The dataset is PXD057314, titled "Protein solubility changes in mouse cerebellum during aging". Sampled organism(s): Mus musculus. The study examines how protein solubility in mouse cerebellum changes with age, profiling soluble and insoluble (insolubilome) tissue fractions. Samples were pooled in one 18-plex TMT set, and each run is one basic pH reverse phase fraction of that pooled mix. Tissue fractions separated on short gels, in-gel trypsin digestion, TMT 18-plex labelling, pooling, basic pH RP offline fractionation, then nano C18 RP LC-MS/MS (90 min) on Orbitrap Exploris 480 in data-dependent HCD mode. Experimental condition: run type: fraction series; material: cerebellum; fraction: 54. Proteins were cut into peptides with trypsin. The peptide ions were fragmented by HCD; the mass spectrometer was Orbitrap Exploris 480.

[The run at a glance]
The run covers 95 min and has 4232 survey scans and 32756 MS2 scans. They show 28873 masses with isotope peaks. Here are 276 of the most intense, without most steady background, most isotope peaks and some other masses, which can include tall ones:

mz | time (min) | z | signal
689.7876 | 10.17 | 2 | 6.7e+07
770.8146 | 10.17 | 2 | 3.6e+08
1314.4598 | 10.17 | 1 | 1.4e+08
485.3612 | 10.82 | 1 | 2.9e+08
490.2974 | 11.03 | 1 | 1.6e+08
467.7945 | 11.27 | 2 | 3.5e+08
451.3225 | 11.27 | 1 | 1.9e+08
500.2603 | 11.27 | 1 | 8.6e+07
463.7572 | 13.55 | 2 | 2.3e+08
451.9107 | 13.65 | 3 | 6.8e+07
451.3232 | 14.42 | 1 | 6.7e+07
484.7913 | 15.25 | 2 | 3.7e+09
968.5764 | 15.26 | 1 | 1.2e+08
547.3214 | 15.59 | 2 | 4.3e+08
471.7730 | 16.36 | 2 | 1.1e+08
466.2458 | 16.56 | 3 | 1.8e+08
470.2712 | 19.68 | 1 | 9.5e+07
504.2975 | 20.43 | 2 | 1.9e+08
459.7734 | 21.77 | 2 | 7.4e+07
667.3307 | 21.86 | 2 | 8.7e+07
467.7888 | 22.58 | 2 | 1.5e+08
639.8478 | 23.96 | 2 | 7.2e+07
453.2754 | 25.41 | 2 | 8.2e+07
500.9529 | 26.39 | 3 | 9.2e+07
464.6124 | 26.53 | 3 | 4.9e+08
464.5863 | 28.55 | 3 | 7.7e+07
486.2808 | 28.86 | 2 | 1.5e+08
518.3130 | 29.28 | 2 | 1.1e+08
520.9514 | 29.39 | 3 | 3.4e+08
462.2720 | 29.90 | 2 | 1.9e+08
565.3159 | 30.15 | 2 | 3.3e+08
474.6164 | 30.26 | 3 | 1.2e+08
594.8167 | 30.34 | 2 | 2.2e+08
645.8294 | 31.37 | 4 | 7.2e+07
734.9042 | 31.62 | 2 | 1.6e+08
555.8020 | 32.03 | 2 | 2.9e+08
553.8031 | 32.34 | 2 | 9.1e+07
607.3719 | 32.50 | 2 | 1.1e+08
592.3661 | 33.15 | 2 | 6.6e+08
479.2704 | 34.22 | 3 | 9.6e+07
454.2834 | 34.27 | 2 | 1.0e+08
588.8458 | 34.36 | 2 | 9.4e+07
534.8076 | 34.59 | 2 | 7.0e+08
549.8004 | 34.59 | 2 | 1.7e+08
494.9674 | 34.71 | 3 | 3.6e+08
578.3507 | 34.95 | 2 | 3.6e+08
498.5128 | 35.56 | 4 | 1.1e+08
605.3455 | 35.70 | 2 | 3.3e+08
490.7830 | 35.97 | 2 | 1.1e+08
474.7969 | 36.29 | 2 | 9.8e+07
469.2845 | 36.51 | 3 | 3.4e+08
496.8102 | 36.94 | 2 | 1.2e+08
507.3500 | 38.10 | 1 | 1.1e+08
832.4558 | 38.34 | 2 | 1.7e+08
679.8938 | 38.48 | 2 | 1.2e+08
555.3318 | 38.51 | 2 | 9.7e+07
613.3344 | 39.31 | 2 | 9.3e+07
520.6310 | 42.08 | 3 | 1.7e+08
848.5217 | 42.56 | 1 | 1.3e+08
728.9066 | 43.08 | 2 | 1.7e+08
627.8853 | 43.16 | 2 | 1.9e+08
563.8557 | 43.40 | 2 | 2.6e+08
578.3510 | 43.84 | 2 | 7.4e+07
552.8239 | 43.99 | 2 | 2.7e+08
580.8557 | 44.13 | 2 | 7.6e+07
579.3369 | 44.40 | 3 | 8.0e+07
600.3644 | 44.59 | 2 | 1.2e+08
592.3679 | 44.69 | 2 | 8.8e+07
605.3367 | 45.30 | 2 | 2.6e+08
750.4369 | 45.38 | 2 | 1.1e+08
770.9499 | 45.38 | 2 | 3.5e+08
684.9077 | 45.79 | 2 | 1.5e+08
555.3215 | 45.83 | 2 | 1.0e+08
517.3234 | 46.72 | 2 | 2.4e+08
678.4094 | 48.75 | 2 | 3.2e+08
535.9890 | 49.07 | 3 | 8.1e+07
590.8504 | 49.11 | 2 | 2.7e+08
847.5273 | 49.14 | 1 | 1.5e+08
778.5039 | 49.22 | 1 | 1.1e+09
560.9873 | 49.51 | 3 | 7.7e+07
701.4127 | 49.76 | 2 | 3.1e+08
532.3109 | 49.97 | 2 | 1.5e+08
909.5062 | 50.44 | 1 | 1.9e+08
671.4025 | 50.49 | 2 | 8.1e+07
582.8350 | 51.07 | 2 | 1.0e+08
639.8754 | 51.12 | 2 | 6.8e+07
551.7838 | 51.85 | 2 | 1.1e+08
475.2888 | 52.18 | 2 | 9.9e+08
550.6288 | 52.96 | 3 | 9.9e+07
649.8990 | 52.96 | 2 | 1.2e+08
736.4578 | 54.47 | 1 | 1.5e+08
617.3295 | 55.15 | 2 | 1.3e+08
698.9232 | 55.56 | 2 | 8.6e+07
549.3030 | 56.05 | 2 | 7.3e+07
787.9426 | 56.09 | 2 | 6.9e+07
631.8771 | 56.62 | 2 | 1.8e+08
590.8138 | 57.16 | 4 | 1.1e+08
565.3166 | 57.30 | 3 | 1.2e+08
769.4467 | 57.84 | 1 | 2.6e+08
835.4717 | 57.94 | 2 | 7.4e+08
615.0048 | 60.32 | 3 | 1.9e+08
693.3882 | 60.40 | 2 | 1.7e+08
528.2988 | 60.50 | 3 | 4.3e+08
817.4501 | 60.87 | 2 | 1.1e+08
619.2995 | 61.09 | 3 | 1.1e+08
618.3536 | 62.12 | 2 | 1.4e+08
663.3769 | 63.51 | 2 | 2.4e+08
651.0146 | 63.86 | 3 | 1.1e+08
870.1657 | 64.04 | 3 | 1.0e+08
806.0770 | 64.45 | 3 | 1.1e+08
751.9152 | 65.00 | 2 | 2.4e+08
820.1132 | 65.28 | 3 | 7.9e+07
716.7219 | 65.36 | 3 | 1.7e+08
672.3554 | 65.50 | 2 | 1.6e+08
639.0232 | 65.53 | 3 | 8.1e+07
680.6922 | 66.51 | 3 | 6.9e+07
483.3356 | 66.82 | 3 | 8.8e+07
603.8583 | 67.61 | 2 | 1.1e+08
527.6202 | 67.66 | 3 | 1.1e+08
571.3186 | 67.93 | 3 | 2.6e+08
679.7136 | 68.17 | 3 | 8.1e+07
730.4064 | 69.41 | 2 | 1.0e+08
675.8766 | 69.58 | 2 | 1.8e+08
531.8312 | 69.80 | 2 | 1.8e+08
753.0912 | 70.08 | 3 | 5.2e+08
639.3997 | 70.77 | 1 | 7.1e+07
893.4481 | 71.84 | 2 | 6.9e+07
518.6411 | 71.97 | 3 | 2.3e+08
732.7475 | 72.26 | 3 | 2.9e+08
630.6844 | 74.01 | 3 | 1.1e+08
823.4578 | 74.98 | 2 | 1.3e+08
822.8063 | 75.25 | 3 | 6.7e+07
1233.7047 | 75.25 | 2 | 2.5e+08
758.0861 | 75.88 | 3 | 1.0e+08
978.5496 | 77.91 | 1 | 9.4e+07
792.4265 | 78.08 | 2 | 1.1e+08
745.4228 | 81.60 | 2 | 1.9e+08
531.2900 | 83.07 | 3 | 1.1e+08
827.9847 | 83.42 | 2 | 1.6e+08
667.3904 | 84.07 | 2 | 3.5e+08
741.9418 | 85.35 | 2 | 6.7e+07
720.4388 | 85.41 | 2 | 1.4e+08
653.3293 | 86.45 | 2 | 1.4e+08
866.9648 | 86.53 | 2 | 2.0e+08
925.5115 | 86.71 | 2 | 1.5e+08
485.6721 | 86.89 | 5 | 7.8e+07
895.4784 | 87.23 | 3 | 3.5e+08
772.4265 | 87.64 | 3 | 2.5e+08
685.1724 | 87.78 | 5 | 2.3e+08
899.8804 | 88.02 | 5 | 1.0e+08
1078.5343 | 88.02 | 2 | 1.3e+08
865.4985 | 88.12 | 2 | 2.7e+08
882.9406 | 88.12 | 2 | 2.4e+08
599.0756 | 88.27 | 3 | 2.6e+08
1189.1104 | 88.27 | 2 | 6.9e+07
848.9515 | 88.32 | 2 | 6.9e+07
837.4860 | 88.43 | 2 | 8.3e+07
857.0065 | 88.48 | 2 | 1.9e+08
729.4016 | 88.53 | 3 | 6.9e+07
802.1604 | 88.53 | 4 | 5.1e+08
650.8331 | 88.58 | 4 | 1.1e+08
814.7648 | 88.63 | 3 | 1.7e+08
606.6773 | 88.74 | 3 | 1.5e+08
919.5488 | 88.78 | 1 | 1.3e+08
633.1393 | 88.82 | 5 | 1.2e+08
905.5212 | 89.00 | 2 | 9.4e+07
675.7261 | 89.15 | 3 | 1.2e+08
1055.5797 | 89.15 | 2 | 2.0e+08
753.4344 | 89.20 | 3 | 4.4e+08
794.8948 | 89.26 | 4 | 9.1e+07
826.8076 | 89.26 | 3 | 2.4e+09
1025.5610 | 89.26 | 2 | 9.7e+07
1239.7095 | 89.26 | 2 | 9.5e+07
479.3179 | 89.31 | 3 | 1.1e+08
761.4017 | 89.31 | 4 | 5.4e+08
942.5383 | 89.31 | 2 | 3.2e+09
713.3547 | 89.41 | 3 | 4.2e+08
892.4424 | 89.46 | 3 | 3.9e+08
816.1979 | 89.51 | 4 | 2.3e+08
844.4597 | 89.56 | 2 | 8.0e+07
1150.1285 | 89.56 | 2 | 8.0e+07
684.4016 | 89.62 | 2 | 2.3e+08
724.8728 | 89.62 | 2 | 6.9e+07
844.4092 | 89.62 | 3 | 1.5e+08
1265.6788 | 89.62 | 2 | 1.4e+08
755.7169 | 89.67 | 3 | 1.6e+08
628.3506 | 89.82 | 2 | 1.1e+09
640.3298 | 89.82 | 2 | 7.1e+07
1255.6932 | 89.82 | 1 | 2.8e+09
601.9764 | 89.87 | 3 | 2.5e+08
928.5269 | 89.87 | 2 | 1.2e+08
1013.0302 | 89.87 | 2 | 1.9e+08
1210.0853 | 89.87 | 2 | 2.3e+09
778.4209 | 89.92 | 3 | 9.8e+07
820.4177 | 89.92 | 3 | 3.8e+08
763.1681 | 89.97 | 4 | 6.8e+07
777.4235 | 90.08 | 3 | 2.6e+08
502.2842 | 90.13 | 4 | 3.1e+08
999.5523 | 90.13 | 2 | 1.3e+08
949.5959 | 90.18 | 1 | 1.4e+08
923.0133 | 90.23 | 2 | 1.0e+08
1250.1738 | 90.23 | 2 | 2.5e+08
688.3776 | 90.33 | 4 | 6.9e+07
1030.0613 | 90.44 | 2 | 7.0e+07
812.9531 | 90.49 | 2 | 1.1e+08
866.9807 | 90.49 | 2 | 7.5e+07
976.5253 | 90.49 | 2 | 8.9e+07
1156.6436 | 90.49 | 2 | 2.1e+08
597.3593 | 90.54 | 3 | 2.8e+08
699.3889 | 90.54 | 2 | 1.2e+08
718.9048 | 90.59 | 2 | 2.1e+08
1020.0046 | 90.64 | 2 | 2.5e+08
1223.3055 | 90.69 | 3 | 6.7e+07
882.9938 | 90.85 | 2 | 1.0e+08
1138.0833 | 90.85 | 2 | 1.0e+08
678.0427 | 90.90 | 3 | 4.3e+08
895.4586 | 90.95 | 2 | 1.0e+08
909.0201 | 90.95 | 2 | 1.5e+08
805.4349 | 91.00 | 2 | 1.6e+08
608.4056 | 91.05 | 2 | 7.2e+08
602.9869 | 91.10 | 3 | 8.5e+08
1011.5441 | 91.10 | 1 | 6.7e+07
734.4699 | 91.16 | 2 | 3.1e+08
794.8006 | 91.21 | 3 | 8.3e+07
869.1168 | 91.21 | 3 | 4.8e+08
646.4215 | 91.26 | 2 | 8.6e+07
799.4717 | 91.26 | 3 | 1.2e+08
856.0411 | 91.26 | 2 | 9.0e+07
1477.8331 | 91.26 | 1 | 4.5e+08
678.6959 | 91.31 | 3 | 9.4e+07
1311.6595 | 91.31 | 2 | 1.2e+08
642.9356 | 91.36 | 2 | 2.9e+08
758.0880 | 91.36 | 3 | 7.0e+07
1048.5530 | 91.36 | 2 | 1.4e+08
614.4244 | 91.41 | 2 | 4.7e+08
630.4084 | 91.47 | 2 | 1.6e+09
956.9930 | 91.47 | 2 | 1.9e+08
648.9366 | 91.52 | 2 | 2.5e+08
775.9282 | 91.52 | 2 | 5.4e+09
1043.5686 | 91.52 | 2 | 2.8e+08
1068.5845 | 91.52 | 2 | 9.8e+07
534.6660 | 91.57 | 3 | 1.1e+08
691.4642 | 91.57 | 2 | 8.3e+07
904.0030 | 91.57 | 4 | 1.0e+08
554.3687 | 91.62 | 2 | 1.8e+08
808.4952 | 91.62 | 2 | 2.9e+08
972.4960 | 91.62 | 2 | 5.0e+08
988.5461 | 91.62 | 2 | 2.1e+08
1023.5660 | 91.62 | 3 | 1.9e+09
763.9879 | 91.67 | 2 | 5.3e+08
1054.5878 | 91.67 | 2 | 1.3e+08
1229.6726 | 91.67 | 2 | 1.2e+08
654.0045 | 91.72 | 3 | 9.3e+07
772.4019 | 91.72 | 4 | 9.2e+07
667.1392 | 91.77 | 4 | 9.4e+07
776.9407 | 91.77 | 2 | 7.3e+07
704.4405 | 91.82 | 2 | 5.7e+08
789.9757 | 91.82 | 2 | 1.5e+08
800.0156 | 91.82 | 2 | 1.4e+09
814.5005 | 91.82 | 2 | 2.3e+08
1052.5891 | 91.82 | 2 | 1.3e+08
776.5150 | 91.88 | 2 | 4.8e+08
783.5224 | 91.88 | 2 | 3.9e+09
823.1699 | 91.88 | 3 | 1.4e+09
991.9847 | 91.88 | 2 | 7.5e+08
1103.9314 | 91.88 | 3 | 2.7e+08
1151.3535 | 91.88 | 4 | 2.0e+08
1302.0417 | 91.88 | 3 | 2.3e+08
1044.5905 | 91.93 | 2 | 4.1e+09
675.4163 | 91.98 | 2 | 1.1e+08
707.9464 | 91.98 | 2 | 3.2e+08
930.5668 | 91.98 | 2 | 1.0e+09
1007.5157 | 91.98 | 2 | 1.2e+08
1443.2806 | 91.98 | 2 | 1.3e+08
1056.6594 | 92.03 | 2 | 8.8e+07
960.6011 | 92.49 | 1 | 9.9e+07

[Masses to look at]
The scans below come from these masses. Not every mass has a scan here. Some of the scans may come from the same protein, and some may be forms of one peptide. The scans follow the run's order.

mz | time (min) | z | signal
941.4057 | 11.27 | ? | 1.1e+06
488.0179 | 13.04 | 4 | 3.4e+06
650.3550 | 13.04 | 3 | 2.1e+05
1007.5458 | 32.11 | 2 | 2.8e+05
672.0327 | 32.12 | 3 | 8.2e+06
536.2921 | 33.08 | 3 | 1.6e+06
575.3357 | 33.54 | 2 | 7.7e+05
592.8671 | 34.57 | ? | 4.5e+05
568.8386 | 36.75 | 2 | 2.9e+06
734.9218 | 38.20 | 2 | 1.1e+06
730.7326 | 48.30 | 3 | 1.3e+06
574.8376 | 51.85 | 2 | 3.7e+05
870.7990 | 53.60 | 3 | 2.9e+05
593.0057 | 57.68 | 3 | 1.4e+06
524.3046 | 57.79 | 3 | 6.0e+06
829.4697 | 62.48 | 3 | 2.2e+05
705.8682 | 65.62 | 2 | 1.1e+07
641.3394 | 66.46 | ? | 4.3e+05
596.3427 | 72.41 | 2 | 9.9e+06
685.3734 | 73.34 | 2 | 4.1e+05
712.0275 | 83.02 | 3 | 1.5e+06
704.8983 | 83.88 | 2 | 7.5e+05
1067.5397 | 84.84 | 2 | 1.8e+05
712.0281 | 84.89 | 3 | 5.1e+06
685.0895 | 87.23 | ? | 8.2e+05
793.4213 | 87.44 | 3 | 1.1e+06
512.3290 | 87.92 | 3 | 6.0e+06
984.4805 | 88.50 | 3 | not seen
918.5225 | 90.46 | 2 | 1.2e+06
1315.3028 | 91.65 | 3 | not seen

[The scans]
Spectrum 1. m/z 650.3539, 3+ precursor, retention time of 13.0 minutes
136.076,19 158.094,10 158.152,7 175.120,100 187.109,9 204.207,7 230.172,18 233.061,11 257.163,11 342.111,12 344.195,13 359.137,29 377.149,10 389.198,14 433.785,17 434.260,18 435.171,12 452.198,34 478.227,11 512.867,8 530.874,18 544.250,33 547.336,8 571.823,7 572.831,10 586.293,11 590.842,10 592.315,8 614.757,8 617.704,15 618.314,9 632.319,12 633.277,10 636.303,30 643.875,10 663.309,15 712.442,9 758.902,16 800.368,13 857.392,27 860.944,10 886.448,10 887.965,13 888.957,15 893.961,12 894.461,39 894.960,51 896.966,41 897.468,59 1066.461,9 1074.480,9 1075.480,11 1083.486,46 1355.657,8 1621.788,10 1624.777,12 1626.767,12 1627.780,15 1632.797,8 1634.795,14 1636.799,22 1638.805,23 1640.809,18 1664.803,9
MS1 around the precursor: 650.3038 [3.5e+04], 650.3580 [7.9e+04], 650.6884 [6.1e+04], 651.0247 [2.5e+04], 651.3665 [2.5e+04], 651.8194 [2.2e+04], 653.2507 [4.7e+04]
Fragment annotation: 175.120 = y1; 478.227 = y4; 663.309 = y6; 800.368 = y7; 857.392 = y8; 1083.486 = y10; 434.260 = b1; 433.785 = b2++; 643.875 = b6++; 887.965 = b11++; 158.094 = y1-NH3; 1066.461 = y10-NH3
First choice: [TMTpro]-EK[TMTpro]PEGHGQSSER, 99%
Source protein: Nuclear speckle splicing regulatory protein 1 (Nsrp1, Q5NCR9)

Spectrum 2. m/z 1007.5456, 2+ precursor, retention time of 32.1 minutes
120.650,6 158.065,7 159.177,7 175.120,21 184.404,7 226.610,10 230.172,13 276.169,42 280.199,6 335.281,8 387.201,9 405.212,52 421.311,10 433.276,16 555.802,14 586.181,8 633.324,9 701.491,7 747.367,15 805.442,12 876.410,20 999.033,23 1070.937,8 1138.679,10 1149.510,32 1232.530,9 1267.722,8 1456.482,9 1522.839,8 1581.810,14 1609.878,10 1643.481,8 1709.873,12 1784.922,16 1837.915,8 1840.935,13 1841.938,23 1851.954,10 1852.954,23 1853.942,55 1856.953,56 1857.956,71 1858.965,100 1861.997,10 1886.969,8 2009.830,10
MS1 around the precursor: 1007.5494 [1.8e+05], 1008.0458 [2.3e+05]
Fragment annotation: 175.120 = y1; 276.169 = y2; 405.212 = y3; 633.324 = y5; 747.367 = y6; 876.410 = y7; 1149.510 = y10; 1581.810 = y11; 433.276 = b1; 1138.679 = b5; 1267.722 = b6; 1609.878 = b9; 805.442 = b9++; 387.201 = y3-H2O; 999.033 = p-NH3++
First choice: [TMTpro]-QK[TMTpro]GSEENLDETR, 99%
Source protein: Alpha-adducin (Add1, Q9QYC0)

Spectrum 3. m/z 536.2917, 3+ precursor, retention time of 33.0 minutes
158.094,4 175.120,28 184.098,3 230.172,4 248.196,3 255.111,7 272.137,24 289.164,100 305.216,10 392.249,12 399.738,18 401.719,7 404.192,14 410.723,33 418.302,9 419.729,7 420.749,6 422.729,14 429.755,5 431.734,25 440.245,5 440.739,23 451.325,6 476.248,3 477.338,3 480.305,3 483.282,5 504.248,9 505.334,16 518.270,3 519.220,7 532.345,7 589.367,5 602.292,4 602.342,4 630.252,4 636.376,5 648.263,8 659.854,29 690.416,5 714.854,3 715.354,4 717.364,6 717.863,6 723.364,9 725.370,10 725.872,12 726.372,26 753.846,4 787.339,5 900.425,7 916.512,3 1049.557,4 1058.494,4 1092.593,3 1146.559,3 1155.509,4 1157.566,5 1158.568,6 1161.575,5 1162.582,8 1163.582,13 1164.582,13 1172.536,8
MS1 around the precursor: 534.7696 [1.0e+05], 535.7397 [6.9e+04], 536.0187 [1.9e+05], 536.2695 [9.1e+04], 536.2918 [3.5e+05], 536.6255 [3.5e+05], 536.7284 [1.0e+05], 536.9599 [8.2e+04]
Fragment annotation: 175.120 = y1; 289.164 = y2; 404.192 = y3; 519.220 = y4; 648.263 = y5; 418.302 = b1; 532.345 = b2; 589.367 = b3; 690.416 = b4; 480.305 = b6++; 602.342 = b8++; 659.854 = b9++; 158.094 = y1-NH3; 272.137 = y2-NH3; 630.252 = y5-H2O; 787.339 = y6-NH3; 900.425 = y7-NH3; 1058.494 = y9-NH3; 1172.536 = y10-NH3; 305.216 = tag ion
First choice: [TMTpro]-LNGTLREDDNR, 99%
Source protein: Splicing factor 1 (Sf1, Q64213)

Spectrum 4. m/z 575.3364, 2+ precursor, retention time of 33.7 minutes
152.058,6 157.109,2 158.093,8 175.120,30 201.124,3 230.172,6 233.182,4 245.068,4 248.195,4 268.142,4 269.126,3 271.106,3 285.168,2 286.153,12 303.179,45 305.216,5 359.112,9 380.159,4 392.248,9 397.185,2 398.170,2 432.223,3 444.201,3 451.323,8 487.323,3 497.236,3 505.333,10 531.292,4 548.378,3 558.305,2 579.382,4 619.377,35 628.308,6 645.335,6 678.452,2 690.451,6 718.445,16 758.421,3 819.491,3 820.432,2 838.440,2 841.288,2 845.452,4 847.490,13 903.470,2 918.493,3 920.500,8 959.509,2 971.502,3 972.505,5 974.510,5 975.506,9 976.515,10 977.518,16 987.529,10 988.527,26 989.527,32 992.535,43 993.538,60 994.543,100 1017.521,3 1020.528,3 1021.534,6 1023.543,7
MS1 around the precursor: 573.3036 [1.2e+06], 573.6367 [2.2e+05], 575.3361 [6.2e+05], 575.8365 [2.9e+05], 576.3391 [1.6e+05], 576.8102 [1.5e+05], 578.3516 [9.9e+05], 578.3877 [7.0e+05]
Fragment annotation: 175.120 = y1; 303.179 = y2; 432.223 = y3; 531.292 = y4; 645.335 = y5; 758.421 = y6; 392.248 = b1; 505.333 = b2; 619.377 = b3; 718.445 = b4; 847.490 = b5; 157.109 = y1-H2O; 158.093 = y1-NH3; 285.168 = y2-H2O; 286.153 = y2-NH3; 628.308 = y5-NH3; 487.323 = b2-H2O; 690.451 = a4; 819.491 = a5; 305.216 = tag ion
First choice: [TMTpro]-SLNVEQR, 99%
Source protein: E3 ubiquitin-protein ligase RNF123 (Rnf123, Q5XPI3)

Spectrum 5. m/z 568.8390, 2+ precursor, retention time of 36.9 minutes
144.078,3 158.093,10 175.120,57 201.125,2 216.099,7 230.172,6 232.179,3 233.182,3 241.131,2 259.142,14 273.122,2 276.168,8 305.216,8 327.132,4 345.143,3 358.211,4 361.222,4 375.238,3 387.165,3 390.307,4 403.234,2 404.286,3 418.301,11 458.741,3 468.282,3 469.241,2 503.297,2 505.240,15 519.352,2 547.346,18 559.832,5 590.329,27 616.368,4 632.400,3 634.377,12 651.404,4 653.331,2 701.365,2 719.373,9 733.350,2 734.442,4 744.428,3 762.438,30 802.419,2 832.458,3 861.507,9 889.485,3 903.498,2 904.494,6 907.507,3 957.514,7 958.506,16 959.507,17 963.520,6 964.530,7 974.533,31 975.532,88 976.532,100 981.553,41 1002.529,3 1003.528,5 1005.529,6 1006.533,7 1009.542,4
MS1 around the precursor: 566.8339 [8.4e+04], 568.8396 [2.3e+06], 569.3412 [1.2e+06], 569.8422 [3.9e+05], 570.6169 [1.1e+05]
Fragment annotation: 175.120 = y1; 276.168 = y2; 375.238 = y3; 503.297 = y4; 590.329 = y5; 719.373 = y6; 418.301 = b1; 547.346 = b2; 634.377 = b3; 762.438 = b4; 861.507 = b5; 158.093 = y1-NH3; 259.142 = y2-NH3; 358.211 = y3-NH3; 701.365 = y6-H2O; 616.368 = b3-H2O; 744.428 = b4-H2O; 390.307 = a1; 519.352 = a2; 734.442 = a4; 559.832 = p-H2O++; 327.132 = int ESQ-H2O; 345.143 = int ESQ; 305.216 = tag ion
First choice: [TMTpro]-LESQVTR, 99%
Source protein: Isoform 2 of Leucine-rich repeat flightless-interacting protein 1 (Lrrfip1, Q3UZ39-2) (or a close relative)

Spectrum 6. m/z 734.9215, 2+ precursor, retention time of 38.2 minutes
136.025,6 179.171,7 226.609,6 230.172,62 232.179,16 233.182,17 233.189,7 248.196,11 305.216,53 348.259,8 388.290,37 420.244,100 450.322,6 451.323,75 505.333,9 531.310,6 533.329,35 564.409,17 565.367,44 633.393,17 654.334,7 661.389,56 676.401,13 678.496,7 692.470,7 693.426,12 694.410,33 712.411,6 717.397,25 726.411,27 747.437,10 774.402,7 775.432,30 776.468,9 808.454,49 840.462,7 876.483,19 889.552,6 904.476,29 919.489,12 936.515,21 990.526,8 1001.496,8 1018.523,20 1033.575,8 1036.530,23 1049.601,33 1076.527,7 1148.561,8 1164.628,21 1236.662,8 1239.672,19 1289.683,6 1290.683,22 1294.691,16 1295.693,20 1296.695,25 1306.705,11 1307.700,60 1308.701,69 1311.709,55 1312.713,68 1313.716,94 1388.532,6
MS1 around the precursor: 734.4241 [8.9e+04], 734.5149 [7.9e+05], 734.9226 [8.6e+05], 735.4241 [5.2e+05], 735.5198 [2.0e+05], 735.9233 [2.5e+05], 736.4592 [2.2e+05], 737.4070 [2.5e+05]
Fragment annotation: 451.323 = y1; 565.367 = y2; 694.410 = y3; 808.454 = y4; 936.515 = y5; 1049.601 = y6; 420.244 = b1; 533.329 = b2; 661.389 = b3; 775.432 = b4; 904.476 = b5; 1018.523 = b6; 676.401 = y3-H2O; 919.489 = y5-NH3; 1001.496 = b6-NH3; 505.333 = a2; 633.393 = a3; 747.437 = a4; 876.483 = a5; 990.526 = a6; 726.411 = p-NH3++; 305.216 = tag ion
First choice: [TMTpro]-DLQNENK[TMTpro], 99%
Source protein: Leucine zipper protein 2 (Luzp2, Q8BGY3)

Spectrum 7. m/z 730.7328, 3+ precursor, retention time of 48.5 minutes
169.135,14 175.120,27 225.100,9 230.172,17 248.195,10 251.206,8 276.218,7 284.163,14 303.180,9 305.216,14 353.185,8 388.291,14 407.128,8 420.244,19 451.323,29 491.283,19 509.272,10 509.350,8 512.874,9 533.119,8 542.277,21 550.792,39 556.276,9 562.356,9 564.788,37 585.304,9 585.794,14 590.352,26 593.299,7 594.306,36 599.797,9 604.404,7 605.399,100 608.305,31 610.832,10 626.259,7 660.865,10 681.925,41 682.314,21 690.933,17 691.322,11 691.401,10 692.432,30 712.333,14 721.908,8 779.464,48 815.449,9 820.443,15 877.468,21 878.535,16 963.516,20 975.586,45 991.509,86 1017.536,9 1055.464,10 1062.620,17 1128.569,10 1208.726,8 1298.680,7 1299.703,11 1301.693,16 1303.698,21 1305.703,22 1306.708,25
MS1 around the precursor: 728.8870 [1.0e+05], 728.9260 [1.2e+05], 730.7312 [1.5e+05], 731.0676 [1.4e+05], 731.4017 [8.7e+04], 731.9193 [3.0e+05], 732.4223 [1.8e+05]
Fragment annotation: 451.323 = y1; 605.399 = y3; 692.432 = y4; 779.464 = y5; 878.535 = y6; 975.586 = y7; 1062.620 = y8; 420.244 = b1; 491.283 = b2; 590.352 = b3; 691.401 = b4; 820.443 = b5; 877.468 = b6; 991.509 = b7; 1128.569 = b8; 564.788 = b8++; 608.305 = b9++; 556.276 = b8-NH3++; 599.797 = b9-NH3++; 562.356 = a3; 963.516 = a7; 225.100 = int HS; 284.163 = int SPV; 305.216 = tag ion
First choice: [TMTpro]-DAVTEGNHSPVSSPGK[TMTpro], 99%
Source protein: A-kinase anchor protein SPHKAP (Sphkap, Q6NSW3)

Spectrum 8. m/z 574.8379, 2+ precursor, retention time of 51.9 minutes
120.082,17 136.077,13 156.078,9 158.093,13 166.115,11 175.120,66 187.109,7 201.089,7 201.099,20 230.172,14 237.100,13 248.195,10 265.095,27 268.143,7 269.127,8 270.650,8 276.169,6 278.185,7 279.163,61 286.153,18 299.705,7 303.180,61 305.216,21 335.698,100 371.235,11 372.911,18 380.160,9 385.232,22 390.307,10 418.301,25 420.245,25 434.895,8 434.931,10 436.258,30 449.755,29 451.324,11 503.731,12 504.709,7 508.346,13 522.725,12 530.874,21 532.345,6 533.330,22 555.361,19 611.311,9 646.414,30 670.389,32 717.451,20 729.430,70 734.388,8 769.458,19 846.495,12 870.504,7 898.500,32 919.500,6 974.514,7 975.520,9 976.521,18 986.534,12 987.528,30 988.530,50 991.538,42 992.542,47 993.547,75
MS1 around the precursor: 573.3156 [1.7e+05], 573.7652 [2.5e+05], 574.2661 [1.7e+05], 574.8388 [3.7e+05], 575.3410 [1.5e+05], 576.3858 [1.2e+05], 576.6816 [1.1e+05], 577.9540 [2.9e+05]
Fragment annotation: 175.120 = y1; 303.180 = y2; 729.430 = y6; 420.245 = b1; 533.330 = b2; 646.414 = b3; 717.451 = b4; 846.495 = b5; 158.093 = y1-NH3; 286.153 = y2-NH3; 305.216 = tag ion
First choice: [TMTpro]-DLLAEQR, 99%
Source protein: Protein THEM6 (Them6, Q80ZW2)

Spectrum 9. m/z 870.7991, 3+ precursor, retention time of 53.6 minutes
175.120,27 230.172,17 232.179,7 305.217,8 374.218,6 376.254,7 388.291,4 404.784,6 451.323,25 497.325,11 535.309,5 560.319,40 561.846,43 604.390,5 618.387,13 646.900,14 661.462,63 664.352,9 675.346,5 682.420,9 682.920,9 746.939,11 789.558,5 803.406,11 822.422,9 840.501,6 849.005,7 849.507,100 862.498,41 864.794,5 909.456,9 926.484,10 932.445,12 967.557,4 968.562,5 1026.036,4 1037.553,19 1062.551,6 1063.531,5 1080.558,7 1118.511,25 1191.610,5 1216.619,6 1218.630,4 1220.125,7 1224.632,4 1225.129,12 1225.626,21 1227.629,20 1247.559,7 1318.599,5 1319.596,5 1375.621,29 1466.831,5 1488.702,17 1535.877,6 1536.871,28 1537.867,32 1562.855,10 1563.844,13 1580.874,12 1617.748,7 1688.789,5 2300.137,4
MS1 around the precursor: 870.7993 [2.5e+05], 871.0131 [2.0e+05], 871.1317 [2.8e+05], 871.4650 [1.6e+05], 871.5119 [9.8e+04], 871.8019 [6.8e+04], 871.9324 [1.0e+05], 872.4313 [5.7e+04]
Fragment annotation: 175.120 = y1; 374.218 = y3; 560.319 = y5; 675.346 = y6; 803.406 = y7; 932.445 = y8; 1118.511 = y10; 1247.559 = y11; 1318.599 = y12; 1375.621 = y13; 1488.702 = y14; 1617.748 = y15; 1688.789 = y16; 376.254 = b1; 404.784 = b2++; 497.325 = b4++; 561.846 = b5++; 618.387 = b6++; 646.900 = b7++; 682.420 = b8++; 746.939 = b9++; 1026.036 = b14++; 1218.630 = b18++; 864.794 = p-H2O+++; 305.217 = tag ion; 682.920 = b8++ M+1; 1319.596 = y12 M+1
First choice: [TMTpro]-AK[TMTpro]NAELGAEGEEQDSVAQR, 99%
Source protein: G-protein coupled receptor-associated sorting protein 2 (Gprasp2, Q8BUY8)

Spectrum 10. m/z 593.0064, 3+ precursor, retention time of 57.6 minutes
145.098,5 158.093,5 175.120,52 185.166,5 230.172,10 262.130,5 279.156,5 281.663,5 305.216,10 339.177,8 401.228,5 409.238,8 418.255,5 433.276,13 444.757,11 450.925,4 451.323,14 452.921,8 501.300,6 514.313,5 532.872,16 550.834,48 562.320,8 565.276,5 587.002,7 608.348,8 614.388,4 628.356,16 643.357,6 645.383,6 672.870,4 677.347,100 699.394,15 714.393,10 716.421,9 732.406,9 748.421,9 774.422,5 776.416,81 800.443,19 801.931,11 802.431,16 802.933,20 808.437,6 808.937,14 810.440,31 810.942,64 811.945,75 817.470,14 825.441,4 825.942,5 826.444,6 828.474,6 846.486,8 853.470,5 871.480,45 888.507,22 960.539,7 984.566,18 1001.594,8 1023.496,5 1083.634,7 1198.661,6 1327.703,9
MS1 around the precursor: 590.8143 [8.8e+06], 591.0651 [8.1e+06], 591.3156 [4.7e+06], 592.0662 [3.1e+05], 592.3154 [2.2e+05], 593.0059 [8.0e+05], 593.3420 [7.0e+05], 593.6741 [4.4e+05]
Fragment annotation: 175.120 = y1; 418.255 = y3; 645.383 = y5; 716.421 = y6; 817.470 = y7; 409.238 = y7++; 888.507 = y8; 444.757 = y8++; 1001.594 = y9; 501.300 = y9++; 550.834 = y10++; 608.348 = y11++; 672.870 = y12++; 433.276 = b1; 562.320 = b2; 677.347 = b3; 776.416 = b4; 960.539 = b6; 158.093 = y1-NH3; 401.228 = y3-NH3; 514.313 = y4-NH3; 628.356 = y5-NH3; 699.394 = y6-NH3; 800.443 = y7-NH3; 984.566 = y9-NH3; 1083.634 = y10-NH3; 1198.661 = y11-NH3; 1327.703 = y12-NH3; 748.421 = a4; 587.002 = p-H2O+++; 305.216 = tag ion
First choice: [TMTpro]-QEDVIATANLSRR, 99%
Source protein: Talin-1 (Tln1, P26039)

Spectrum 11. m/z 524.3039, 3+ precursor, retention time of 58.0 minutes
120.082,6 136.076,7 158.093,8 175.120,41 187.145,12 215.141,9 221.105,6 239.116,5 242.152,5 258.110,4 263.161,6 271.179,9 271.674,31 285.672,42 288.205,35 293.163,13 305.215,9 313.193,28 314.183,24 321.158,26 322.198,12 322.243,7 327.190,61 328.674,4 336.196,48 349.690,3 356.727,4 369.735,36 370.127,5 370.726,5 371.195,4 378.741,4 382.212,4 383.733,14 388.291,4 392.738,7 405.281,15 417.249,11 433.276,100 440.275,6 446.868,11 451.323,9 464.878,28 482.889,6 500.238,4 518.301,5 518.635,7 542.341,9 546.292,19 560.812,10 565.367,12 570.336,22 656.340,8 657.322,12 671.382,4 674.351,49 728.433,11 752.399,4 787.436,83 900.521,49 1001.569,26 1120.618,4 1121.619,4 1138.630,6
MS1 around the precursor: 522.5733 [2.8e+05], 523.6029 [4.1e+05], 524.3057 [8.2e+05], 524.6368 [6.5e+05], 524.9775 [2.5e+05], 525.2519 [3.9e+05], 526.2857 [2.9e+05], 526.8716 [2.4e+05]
Fragment annotation: 175.120 = y1; 288.205 = y2; 417.249 = y3; 546.292 = y4; 674.351 = y5; 787.436 = y6; 900.521 = y7; 1001.569 = y8; 1138.630 = y9; 433.276 = b1; 570.336 = b2; 285.672 = b2++; 671.382 = b3; 336.196 = b3++; 392.738 = b4++; 158.093 = y1-NH3; 271.179 = y2-NH3; 656.340 = y5-H2O; 657.322 = y5-NH3; 328.674 = y5-H2O++; 1120.618 = y9-H2O; 560.812 = y9-H2O++; 327.190 = b3-H2O++; 383.733 = b4-H2O++; 440.275 = b5-H2O++; 405.281 = a1; 542.341 = a2; 518.301 = p-H2O+++; 187.145 = int TL-CO; 215.141 = int TL; 221.105 = int HT-H2O; 239.116 = int HT; 242.152 = int LQ; 258.110 = int QE; 371.195 = int LQE; 500.238 = int LQEE; 305.215 = tag ion; 518.635 = p-H2O+++ M+1; 1121.619 = y9-H2O M+1
First choice: [TMTpro]-QHTLLQEELR, 99%
Source protein: Rho guanine nucleotide exchange factor 2 (Arhgef2, Q60875)

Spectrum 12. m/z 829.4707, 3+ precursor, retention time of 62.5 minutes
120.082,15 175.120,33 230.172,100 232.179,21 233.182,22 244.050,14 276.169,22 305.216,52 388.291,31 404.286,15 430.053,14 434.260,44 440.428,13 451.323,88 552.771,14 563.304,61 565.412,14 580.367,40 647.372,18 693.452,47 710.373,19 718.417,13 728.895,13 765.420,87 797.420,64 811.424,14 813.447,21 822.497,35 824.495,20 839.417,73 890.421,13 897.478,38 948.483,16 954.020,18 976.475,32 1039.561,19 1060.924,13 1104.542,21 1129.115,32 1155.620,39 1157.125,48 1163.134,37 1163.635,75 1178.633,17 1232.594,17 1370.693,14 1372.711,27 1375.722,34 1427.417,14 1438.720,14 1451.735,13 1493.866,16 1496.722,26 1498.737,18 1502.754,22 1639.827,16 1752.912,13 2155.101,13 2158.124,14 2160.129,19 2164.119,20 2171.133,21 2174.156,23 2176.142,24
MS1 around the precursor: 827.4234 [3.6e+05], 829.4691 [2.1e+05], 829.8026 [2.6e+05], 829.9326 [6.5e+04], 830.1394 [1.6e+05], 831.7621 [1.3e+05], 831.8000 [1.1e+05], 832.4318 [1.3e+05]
Fragment annotation: 451.323 = y1; 580.367 = y2; 693.452 = y3; 822.497 = y4; 824.495 = y8++; 434.260 = b1; 563.304 = b2; 710.373 = b3; 839.417 = b4; 976.475 = b5; 1104.542 = b6; 552.771 = b6++; 1232.594 = b7; 897.478 = b9++; 954.020 = b10++; 811.424 = a4; 948.483 = a5; 120.082 = immonium F; 305.216 = tag ion
First choice: [TMTpro]-EEFEHQQK[TMTpro]ELEK[TMTpro], 99%
Source protein: Heat shock cognate 71 kDa protein (Hspa8, P63017)

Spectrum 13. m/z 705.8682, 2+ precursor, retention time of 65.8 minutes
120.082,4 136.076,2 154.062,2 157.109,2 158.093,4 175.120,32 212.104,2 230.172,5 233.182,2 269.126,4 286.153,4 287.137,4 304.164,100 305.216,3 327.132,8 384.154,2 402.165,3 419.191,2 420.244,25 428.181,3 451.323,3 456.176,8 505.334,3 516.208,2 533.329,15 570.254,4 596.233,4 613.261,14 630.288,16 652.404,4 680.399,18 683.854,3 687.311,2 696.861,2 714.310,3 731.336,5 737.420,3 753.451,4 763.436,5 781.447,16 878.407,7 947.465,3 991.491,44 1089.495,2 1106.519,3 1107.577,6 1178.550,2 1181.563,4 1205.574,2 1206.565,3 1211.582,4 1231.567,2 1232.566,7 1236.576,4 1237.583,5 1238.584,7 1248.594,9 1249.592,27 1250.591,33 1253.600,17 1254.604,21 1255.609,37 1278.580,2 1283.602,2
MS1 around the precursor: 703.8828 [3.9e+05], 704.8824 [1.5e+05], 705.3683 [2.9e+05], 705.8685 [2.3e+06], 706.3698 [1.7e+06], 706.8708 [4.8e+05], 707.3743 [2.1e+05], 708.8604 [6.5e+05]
Fragment annotation: 175.120 = y1; 304.164 = y2; 419.191 = y3; 630.288 = y5; 731.336 = y6; 878.407 = y7; 991.491 = y8; 420.244 = b1; 533.329 = b2; 680.399 = b3; 781.447 = b4; 1107.577 = b7; 157.109 = y1-H2O; 158.093 = y1-NH3; 286.153 = y2-H2O; 287.137 = y2-NH3; 402.165 = y3-NH3; 516.208 = y4-NH3; 613.261 = y5-NH3; 714.310 = y6-NH3; 763.436 = b4-H2O; 505.334 = a2; 652.404 = a3; 753.451 = a4; 696.861 = p-H2O++; 212.104 = int PN; 327.132 = int PND; 428.181 = int TPND; 456.176 = int PNDE; 120.082 = immonium F; 305.216 = tag ion
First choice: [TMTpro]-DIFTPNDER, 99%
Source protein: Exocyst complex component 1 (Exoc1, Q8R3S6)

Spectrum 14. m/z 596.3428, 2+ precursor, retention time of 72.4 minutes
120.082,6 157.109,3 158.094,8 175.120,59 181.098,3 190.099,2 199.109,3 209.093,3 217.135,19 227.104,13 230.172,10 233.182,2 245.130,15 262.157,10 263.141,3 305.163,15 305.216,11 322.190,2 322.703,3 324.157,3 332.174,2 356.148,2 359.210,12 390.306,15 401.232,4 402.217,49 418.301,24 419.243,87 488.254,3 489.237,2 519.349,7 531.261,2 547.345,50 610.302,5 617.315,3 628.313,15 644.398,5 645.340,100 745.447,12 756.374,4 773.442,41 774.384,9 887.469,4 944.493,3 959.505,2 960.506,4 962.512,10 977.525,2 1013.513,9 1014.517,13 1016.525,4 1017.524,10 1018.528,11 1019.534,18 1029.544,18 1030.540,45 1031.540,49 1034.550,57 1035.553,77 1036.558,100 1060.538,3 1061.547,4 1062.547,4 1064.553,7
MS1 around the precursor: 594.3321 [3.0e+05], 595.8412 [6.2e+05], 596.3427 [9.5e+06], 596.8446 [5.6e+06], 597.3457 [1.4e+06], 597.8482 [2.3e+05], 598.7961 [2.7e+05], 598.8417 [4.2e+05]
Fragment annotation: 175.120 = y1; 322.190 = y2; 419.243 = y3; 645.340 = y5; 774.384 = y6; 418.301 = b1; 547.345 = b2; 644.398 = b3; 773.442 = b4; 157.109 = y1-H2O; 158.094 = y1-NH3; 305.163 = y2-NH3; 401.232 = y3-H2O; 402.217 = y3-NH3; 531.261 = y4-NH3; 628.313 = y5-NH3; 756.374 = y6-H2O; 390.306 = a1; 519.349 = a2; 745.447 = a4; 199.109 = int EP-CO; 209.093 = int EP-H2O; 217.135 = int PF-CO; 227.104 = int EP; 245.130 = int PF; 324.157 = int PEP; 356.148 = int EPE; 120.082 = immonium F; 305.216 = tag ion
First choice: [TMTpro]-IEPEPFR, 99%
Source protein: Glutathione synthetase (Gss, P51855)

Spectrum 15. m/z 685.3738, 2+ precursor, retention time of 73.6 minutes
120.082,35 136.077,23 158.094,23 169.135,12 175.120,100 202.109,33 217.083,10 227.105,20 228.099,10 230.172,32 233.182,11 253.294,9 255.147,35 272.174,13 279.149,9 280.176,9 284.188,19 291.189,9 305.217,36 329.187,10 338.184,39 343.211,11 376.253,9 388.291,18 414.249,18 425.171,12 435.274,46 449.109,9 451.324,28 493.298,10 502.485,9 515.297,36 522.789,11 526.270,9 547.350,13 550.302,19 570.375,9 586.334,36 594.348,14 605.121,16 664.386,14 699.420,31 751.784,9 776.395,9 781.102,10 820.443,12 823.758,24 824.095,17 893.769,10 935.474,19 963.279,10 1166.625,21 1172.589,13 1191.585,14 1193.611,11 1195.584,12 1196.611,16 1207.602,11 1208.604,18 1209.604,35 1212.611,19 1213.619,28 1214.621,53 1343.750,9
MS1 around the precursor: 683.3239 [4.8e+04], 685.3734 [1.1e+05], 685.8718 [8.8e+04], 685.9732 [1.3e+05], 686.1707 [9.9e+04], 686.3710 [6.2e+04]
Fragment annotation: 175.120 = y1; 435.274 = y3; 550.302 = y4; 776.395 = y6; 493.298 = b2; 594.348 = b3; 820.443 = b5; 935.474 = b6; 158.094 = y1-NH3; 120.082 = immonium F; 305.217 = tag ion
First choice: [TMTpro]-TSTPEDFIR, 98%
Source protein: Talin-1 (Tln1, P26039)

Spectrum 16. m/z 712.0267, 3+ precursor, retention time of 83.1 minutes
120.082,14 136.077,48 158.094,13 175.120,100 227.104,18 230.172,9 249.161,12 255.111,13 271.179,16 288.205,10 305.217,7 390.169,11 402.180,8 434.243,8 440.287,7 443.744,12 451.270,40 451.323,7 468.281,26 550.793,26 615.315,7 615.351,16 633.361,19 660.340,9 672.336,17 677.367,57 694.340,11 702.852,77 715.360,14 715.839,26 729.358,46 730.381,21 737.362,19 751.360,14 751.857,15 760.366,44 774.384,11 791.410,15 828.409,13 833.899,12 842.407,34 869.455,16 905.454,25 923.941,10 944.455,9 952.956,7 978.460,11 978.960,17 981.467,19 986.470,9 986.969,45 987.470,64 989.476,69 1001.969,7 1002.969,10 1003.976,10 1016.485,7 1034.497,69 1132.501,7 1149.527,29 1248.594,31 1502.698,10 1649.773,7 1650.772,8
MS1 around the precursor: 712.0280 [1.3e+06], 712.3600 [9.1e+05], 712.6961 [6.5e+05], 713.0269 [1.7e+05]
Fragment annotation: 175.120 = y1; 288.205 = y2; 451.270 = y3; 677.367 = y5; 791.410 = y6; 905.454 = y7; 1034.497 = y8; 1149.527 = y9; 1248.594 = y10; 702.852 = y11++; 760.366 = y12++; 833.899 = y13++; 468.281 = b1; 615.351 = b2; 730.381 = b3; 443.744 = b4++; 550.793 = b6++; 615.315 = b7++; 672.336 = b8++; 729.358 = b9++; 842.407 = b11++; 923.941 = b12++; 158.094 = y1-NH3; 271.179 = y2-NH3; 434.243 = y3-NH3; 660.340 = y5-NH3; 774.384 = y6-NH3; 1016.485 = y8-H2O; 1132.501 = y9-NH3; 694.340 = y11-NH3++; 1502.698 = y12-NH3; 751.360 = y12-H2O++; 751.857 = y12-NH3++; 1649.773 = y13-NH3; 869.455 = b4-NH3; 440.287 = a1; 227.104 = int PE; 390.169 = int PEY; 120.082 = immonium F; 136.077 = immonium Y; 305.217 = tag ion; 1650.772 = y13-NH3 M+1
First choice: [TMTpro]-YFDRVDENNPEYLR, 99%
Source protein: Alpha-adducin (Add1, Q9QYC0)

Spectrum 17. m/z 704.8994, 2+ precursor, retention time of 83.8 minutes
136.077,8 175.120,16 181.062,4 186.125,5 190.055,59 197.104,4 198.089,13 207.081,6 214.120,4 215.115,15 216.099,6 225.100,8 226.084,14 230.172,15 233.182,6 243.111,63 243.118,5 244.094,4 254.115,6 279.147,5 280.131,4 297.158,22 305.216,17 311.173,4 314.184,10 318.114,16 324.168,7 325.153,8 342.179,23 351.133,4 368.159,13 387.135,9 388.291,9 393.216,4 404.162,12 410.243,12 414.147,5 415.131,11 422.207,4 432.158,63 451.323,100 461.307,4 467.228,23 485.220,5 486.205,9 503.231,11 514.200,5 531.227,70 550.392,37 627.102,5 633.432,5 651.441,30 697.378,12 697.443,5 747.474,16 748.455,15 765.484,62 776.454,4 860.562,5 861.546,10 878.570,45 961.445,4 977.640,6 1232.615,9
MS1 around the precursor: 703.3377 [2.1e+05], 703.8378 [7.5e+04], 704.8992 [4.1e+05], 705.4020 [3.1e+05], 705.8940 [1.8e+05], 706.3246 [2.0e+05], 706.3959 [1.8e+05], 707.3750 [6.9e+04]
Fragment annotation: 451.323 = y1; 550.392 = y2; 651.441 = y3; 765.484 = y4; 878.570 = y5; 977.640 = y6; 190.055 = b1; 318.114 = b2; 432.158 = b3; 531.227 = b4; 633.432 = y3-H2O; 747.474 = y4-H2O; 748.455 = y4-NH3; 860.562 = y5-H2O; 861.546 = y5-NH3; 254.115 = b2-CH4SO; 368.159 = b3-CH4SO; 414.147 = b3-H2O; 415.131 = b3-NH3; 467.228 = b4-CH4SO; 514.200 = b4-NH3; 404.162 = a3; 503.231 = a4; 186.125 = int NV-CO; 198.089 = int NT-H2O; 214.120 = int NV; 215.115 = int QN-CO; 216.099 = int NT; 243.111 = int QN; 342.179 = int QNV; 305.216 = tag ion
First choice: [Acetyl]-M[Oxidation]QNVINTVK[TMTpro], 99%
Source protein: Ubiquitin-like-conjugating enzyme ATG3 (Atg3, Q9CPX6)

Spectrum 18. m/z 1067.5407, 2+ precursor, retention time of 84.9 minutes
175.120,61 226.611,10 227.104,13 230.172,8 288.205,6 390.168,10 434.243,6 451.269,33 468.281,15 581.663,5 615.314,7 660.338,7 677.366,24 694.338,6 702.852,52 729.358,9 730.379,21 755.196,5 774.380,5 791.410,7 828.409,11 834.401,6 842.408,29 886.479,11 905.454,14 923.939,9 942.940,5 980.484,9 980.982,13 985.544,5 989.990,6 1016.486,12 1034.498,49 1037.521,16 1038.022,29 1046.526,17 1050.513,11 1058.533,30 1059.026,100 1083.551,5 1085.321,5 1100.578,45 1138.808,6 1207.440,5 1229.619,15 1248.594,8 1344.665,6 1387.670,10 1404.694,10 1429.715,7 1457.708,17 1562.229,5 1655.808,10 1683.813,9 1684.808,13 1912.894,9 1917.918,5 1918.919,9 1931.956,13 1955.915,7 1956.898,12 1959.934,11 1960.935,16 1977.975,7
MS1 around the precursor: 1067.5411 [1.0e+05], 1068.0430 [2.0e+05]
Same neutral mass as scan 16, in a different charge state, but 2 min later. Recurring here: scan 16's y2, y3, y5, y6, y7, y8, y10 and y11++.
Fragment annotation: 175.120 = y1; 288.205 = y2; 451.269 = y3; 677.366 = y5; 791.410 = y6; 905.454 = y7; 1034.498 = y8; 1248.594 = y10; 1404.694 = y11; 702.852 = y11++; 468.281 = b1; 730.379 = b3; 886.479 = b4; 985.544 = b5; 1100.578 = b6; 1229.619 = b7; 615.314 = b7++; 1457.708 = b9; 729.358 = b9++; 1683.813 = b11; 842.408 = b11++; 923.939 = b12++; 980.484 = b13++; 434.243 = y3-NH3; 660.338 = y5-NH3; 774.380 = y6-NH3; 1016.486 = y8-H2O; 1387.670 = y11-NH3; 694.338 = y11-NH3++; 1083.551 = b6-NH3; 1429.715 = a9; 1655.808 = a11; 1058.533 = p-H2O++; 1059.026 = p-NH3++; 227.104 = int PE; 390.168 = int PEY; 980.982 = b13++ M+1; 1684.808 = b11 M+1
First choice: [TMTpro]-YFDRVDENNPEYLR, 99%
Source protein: Alpha-adducin (Add1, Q9QYC0)

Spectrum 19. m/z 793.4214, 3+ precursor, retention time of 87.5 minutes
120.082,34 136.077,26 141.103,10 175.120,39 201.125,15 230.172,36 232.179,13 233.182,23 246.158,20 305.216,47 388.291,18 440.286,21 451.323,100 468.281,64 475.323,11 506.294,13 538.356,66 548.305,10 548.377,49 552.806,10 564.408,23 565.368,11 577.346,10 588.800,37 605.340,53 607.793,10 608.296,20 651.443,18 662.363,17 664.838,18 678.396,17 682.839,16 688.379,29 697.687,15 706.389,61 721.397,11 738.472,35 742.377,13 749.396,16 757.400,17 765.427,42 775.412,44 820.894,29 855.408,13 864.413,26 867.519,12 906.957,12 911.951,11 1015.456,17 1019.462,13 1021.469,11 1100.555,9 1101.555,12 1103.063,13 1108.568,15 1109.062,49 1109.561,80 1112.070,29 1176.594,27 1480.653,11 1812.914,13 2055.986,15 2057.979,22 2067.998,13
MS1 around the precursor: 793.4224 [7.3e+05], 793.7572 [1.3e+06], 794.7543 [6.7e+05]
Fragment annotation: 451.323 = y1; 538.356 = y2; 651.443 = y3; 738.472 = y4; 867.519 = y5; 475.323 = b2; 1176.594 = b8; 588.800 = b8++; 682.839 = b10++; 820.894 = b12++; 864.413 = b13++; 855.408 = b13-H2O++; 911.951 = b14-H2O++; 120.082 = immonium F; 305.216 = tag ion
First choice: [TMTpro]-GLGRDEEDTSFESLSK[TMTpro], 99%
Source protein: TRAF family member-associated NF-kappa-B activator (Tank, P70347)

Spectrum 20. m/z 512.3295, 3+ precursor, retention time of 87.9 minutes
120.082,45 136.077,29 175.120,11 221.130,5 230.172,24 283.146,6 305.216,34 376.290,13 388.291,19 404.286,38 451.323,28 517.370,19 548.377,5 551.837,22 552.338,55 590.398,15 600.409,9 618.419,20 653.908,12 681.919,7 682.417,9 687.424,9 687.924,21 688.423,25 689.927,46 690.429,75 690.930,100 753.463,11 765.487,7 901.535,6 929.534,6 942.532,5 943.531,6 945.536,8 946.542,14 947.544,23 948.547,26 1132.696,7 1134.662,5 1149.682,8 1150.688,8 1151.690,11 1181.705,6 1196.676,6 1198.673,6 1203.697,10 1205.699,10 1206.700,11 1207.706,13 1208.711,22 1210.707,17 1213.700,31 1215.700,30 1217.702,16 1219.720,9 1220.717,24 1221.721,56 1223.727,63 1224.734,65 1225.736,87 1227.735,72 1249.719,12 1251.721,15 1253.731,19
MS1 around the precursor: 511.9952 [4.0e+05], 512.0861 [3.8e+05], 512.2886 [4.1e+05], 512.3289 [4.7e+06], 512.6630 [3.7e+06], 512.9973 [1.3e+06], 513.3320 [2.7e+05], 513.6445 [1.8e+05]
Fragment annotation: 451.323 = y1; 404.286 = b1; 517.370 = b2; 618.419 = b3; 765.487 = b4; 590.398 = y2-NH3; 753.463 = y3-NH3; 600.409 = b3-H2O; 376.290 = a1; 120.082 = immonium F; 136.077 = immonium Y; 305.216 = tag ion
First choice: [TMTpro]-VLTFYRK[TMTpro], 98%
Source protein: Heat shock 70 kDa protein 4 (Hspa4, Q61316)

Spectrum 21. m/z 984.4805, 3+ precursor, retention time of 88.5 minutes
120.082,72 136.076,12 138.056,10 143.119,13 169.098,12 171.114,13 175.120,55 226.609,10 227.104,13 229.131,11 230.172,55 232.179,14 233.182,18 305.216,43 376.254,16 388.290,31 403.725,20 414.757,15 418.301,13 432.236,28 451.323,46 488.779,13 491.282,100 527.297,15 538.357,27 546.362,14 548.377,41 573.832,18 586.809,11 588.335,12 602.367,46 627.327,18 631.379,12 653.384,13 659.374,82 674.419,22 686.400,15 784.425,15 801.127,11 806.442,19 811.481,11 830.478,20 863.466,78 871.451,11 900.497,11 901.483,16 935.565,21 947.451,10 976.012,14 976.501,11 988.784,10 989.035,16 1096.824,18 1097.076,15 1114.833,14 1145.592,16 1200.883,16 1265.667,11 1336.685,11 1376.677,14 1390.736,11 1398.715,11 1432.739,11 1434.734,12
Fragment annotation: 175.120 = y1; 602.367 = y6; 830.478 = y8; 1145.592 = y11; 418.301 = b1; 546.362 = b2; 674.419 = b3; 811.481 = b4; 527.297 = b6++; 627.327 = b8-H2O++; 305.216 = tag ion
First choice: [TMTpro]-LQQHQNMSASM[Oxidation]TEAEDLDGGSLLR, 55%; or [TMTpro]-LQQHQNM[Oxidation]SASMTEAEDLDGGSLLR, 30%
Source protein: Exocyst complex component 1 (Exoc1, Q8R3S6)

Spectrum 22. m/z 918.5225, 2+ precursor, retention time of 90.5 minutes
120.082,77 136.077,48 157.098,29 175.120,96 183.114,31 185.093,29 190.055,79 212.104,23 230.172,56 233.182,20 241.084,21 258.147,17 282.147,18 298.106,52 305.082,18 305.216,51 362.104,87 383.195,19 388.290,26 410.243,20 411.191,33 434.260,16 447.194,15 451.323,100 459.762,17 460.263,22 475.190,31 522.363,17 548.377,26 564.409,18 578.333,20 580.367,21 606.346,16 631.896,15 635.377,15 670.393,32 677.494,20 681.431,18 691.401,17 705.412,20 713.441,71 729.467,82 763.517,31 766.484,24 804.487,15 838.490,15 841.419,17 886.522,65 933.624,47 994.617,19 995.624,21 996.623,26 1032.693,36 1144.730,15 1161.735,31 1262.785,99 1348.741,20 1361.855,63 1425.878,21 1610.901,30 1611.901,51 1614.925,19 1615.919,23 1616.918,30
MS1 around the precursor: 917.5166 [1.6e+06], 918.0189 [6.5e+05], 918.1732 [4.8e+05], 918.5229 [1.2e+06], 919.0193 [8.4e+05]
Fragment annotation: 175.120 = y1; 763.517 = y4; 933.624 = y6; 1032.693 = y7; 1161.735 = y8; 1262.785 = y9; 631.896 = y9++; 1361.855 = y10; 681.431 = y10++; 766.484 = y12++; 190.055 = b1; 305.082 = b2; 362.104 = b3; 475.190 = b4; 729.467 = y11-NH3++; 241.084 = b2-CH4SO; 298.106 = b3-CH4SO; 411.191 = b4-CH4SO; 447.194 = a4; 886.522 = p-CH4SO++; 305.216 = tag ion
First choice: [Acetyl]-M[Oxidation]DGIVTEVAVGVK[TMTpro]R, 99%
Source protein: Polypyrimidine tract-binding protein 2 (Ptbp2, Q91Z31)

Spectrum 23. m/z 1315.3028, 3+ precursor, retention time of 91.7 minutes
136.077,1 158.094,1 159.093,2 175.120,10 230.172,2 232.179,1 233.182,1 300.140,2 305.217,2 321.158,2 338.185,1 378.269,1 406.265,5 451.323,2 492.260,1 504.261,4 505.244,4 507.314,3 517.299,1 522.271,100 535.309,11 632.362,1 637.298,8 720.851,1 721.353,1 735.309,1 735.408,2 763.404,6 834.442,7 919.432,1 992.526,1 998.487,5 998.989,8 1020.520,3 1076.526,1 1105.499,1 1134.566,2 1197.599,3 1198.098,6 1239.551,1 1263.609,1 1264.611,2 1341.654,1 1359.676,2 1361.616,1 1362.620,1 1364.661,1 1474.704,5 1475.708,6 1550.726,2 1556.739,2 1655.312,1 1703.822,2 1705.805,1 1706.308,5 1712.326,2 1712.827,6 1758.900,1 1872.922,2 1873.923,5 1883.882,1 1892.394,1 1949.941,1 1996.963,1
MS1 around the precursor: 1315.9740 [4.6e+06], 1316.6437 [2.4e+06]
Fragment annotation: 175.120 = y1; 338.185 = y2; 522.271 = y4; 637.298 = y5; 720.851 = y12++; 998.487 = y18++; 1197.599 = y22++; 406.265 = b1; 535.309 = b2; 632.362 = b3; 763.404 = b4; 834.442 = b5; 1020.520 = b6; 1134.566 = b7; 1263.609 = b8; 1364.661 = b9; 1550.726 = b11; 158.094 = y1-NH3; 321.158 = y2-NH3; 504.261 = y4-H2O; 505.244 = y4-NH3; 1239.551 = y10-NH3; 517.299 = b2-H2O; 378.269 = a1; 507.314 = a2; 735.408 = a4; 992.526 = a6; 300.140 = int PMA; 136.077 = immonium Y; 159.093 = immonium W; 305.217 = tag ion; 721.353 = y12++ M+1; 998.989 = y18++ M+1; 1198.098 = y22++ M+1; 1264.611 = b8 M+1
First choice: [TMTpro]-TEPMAWNETADLGLDIGAQGEALGYRQDDPSYR, 99%
Source protein: Catenin beta-1 (Ctnnb1, Q02248)

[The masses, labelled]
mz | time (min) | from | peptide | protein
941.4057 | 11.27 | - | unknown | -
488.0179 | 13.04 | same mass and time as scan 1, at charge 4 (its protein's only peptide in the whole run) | [TMTpro]-EK[TMTpro]PEGHGQSSER | Nsrp1 (rests on one peptide)
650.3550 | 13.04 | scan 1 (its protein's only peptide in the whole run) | [TMTpro]-EK[TMTpro]PEGHGQSSER | Nsrp1 (rests on one peptide)
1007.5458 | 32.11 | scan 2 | [TMTpro]-QK[TMTpro]GSEENLDETR | Add1
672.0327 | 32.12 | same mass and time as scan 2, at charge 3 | [TMTpro]-QK[TMTpro]GSEENLDETR | Add1
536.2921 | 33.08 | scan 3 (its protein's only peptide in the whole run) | [TMTpro]-LNGTLREDDNR | Sf1 (rests on one peptide)
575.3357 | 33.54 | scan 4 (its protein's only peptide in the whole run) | [TMTpro]-SLNVEQR | Rnf123 (rests on one peptide)
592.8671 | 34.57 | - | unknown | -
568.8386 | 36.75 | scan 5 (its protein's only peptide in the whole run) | [TMTpro]-LESQVTR | Lrrfip1 (or a close relative) (rests on one peptide)
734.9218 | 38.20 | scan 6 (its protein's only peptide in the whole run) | [TMTpro]-DLQNENK[TMTpro] | Luzp2 (rests on one peptide)
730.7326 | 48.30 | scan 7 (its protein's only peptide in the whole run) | [TMTpro]-DAVTEGNHSPVSSPGK[TMTpro] | Sphkap (rests on one peptide)
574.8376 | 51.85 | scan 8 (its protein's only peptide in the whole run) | [TMTpro]-DLLAEQR | Them6 (rests on one peptide)
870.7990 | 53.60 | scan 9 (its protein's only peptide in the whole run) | [TMTpro]-AK[TMTpro]NAELGAEGEEQDSVAQR | Gprasp2 (rests on one peptide)
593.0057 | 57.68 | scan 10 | [TMTpro]-QEDVIATANLSRR | Tln1
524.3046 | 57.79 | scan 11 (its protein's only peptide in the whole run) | [TMTpro]-QHTLLQEELR | Arhgef2 (rests on one peptide)
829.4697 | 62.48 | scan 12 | [TMTpro]-EEFEHQQK[TMTpro]ELEK[TMTpro] | Hspa8
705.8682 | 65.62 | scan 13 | [TMTpro]-DIFTPNDER | Exoc1
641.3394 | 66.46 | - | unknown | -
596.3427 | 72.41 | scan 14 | [TMTpro]-IEPEPFR | Gss
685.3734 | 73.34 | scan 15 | [TMTpro]-TSTPEDFIR | Tln1
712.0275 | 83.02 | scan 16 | [TMTpro]-YFDRVDENNPEYLR | Add1
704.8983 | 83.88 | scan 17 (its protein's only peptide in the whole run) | [Acetyl]-M[Oxidation]QNVINTVK[TMTpro] | Atg3 (rests on one peptide)
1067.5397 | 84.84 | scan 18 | [TMTpro]-YFDRVDENNPEYLR | Add1
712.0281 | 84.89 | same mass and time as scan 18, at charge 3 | [TMTpro]-YFDRVDENNPEYLR | Add1
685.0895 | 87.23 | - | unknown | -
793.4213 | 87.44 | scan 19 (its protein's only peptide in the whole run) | [TMTpro]-GLGRDEEDTSFESLSK[TMTpro] | Tank (rests on one peptide)
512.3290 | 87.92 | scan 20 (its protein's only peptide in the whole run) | [TMTpro]-VLTFYRK[TMTpro] | Hspa4 (rests on one peptide)
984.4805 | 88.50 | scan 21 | [TMTpro]-LQQHQNMSASM[Oxidation]TEAEDLDGGSLLR (site uncertain) | Exoc1
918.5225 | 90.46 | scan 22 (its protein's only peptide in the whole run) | [Acetyl]-M[Oxidation]DGIVTEVAVGVK[TMTpro]R | Ptbp2 (rests on one peptide)
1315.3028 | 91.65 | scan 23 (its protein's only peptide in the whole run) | [TMTpro]-TEPMAWNETADLGLDIGAQGEALGYRQDDPSYR | Ctnnb1 (rests on one peptide)

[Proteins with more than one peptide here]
- Scans 2, 16 and 18: 2 peptides of Alpha-adducin (Add1, Q9QYC0). These scans cover residues 24-37 and 583-594 of its 735 residues.
- Scans 10 and 15: 2 peptides of Talin-1 (Tln1, P26039). These scans cover residues 2169-2177 and 2198-2210 of its 2541 residues.
- Scans 13 and 21: 2 peptides of Exocyst complex component 1 (Exoc1, Q8R3S6). These scans cover residues 11-19 and 539-562 of its 894 residues.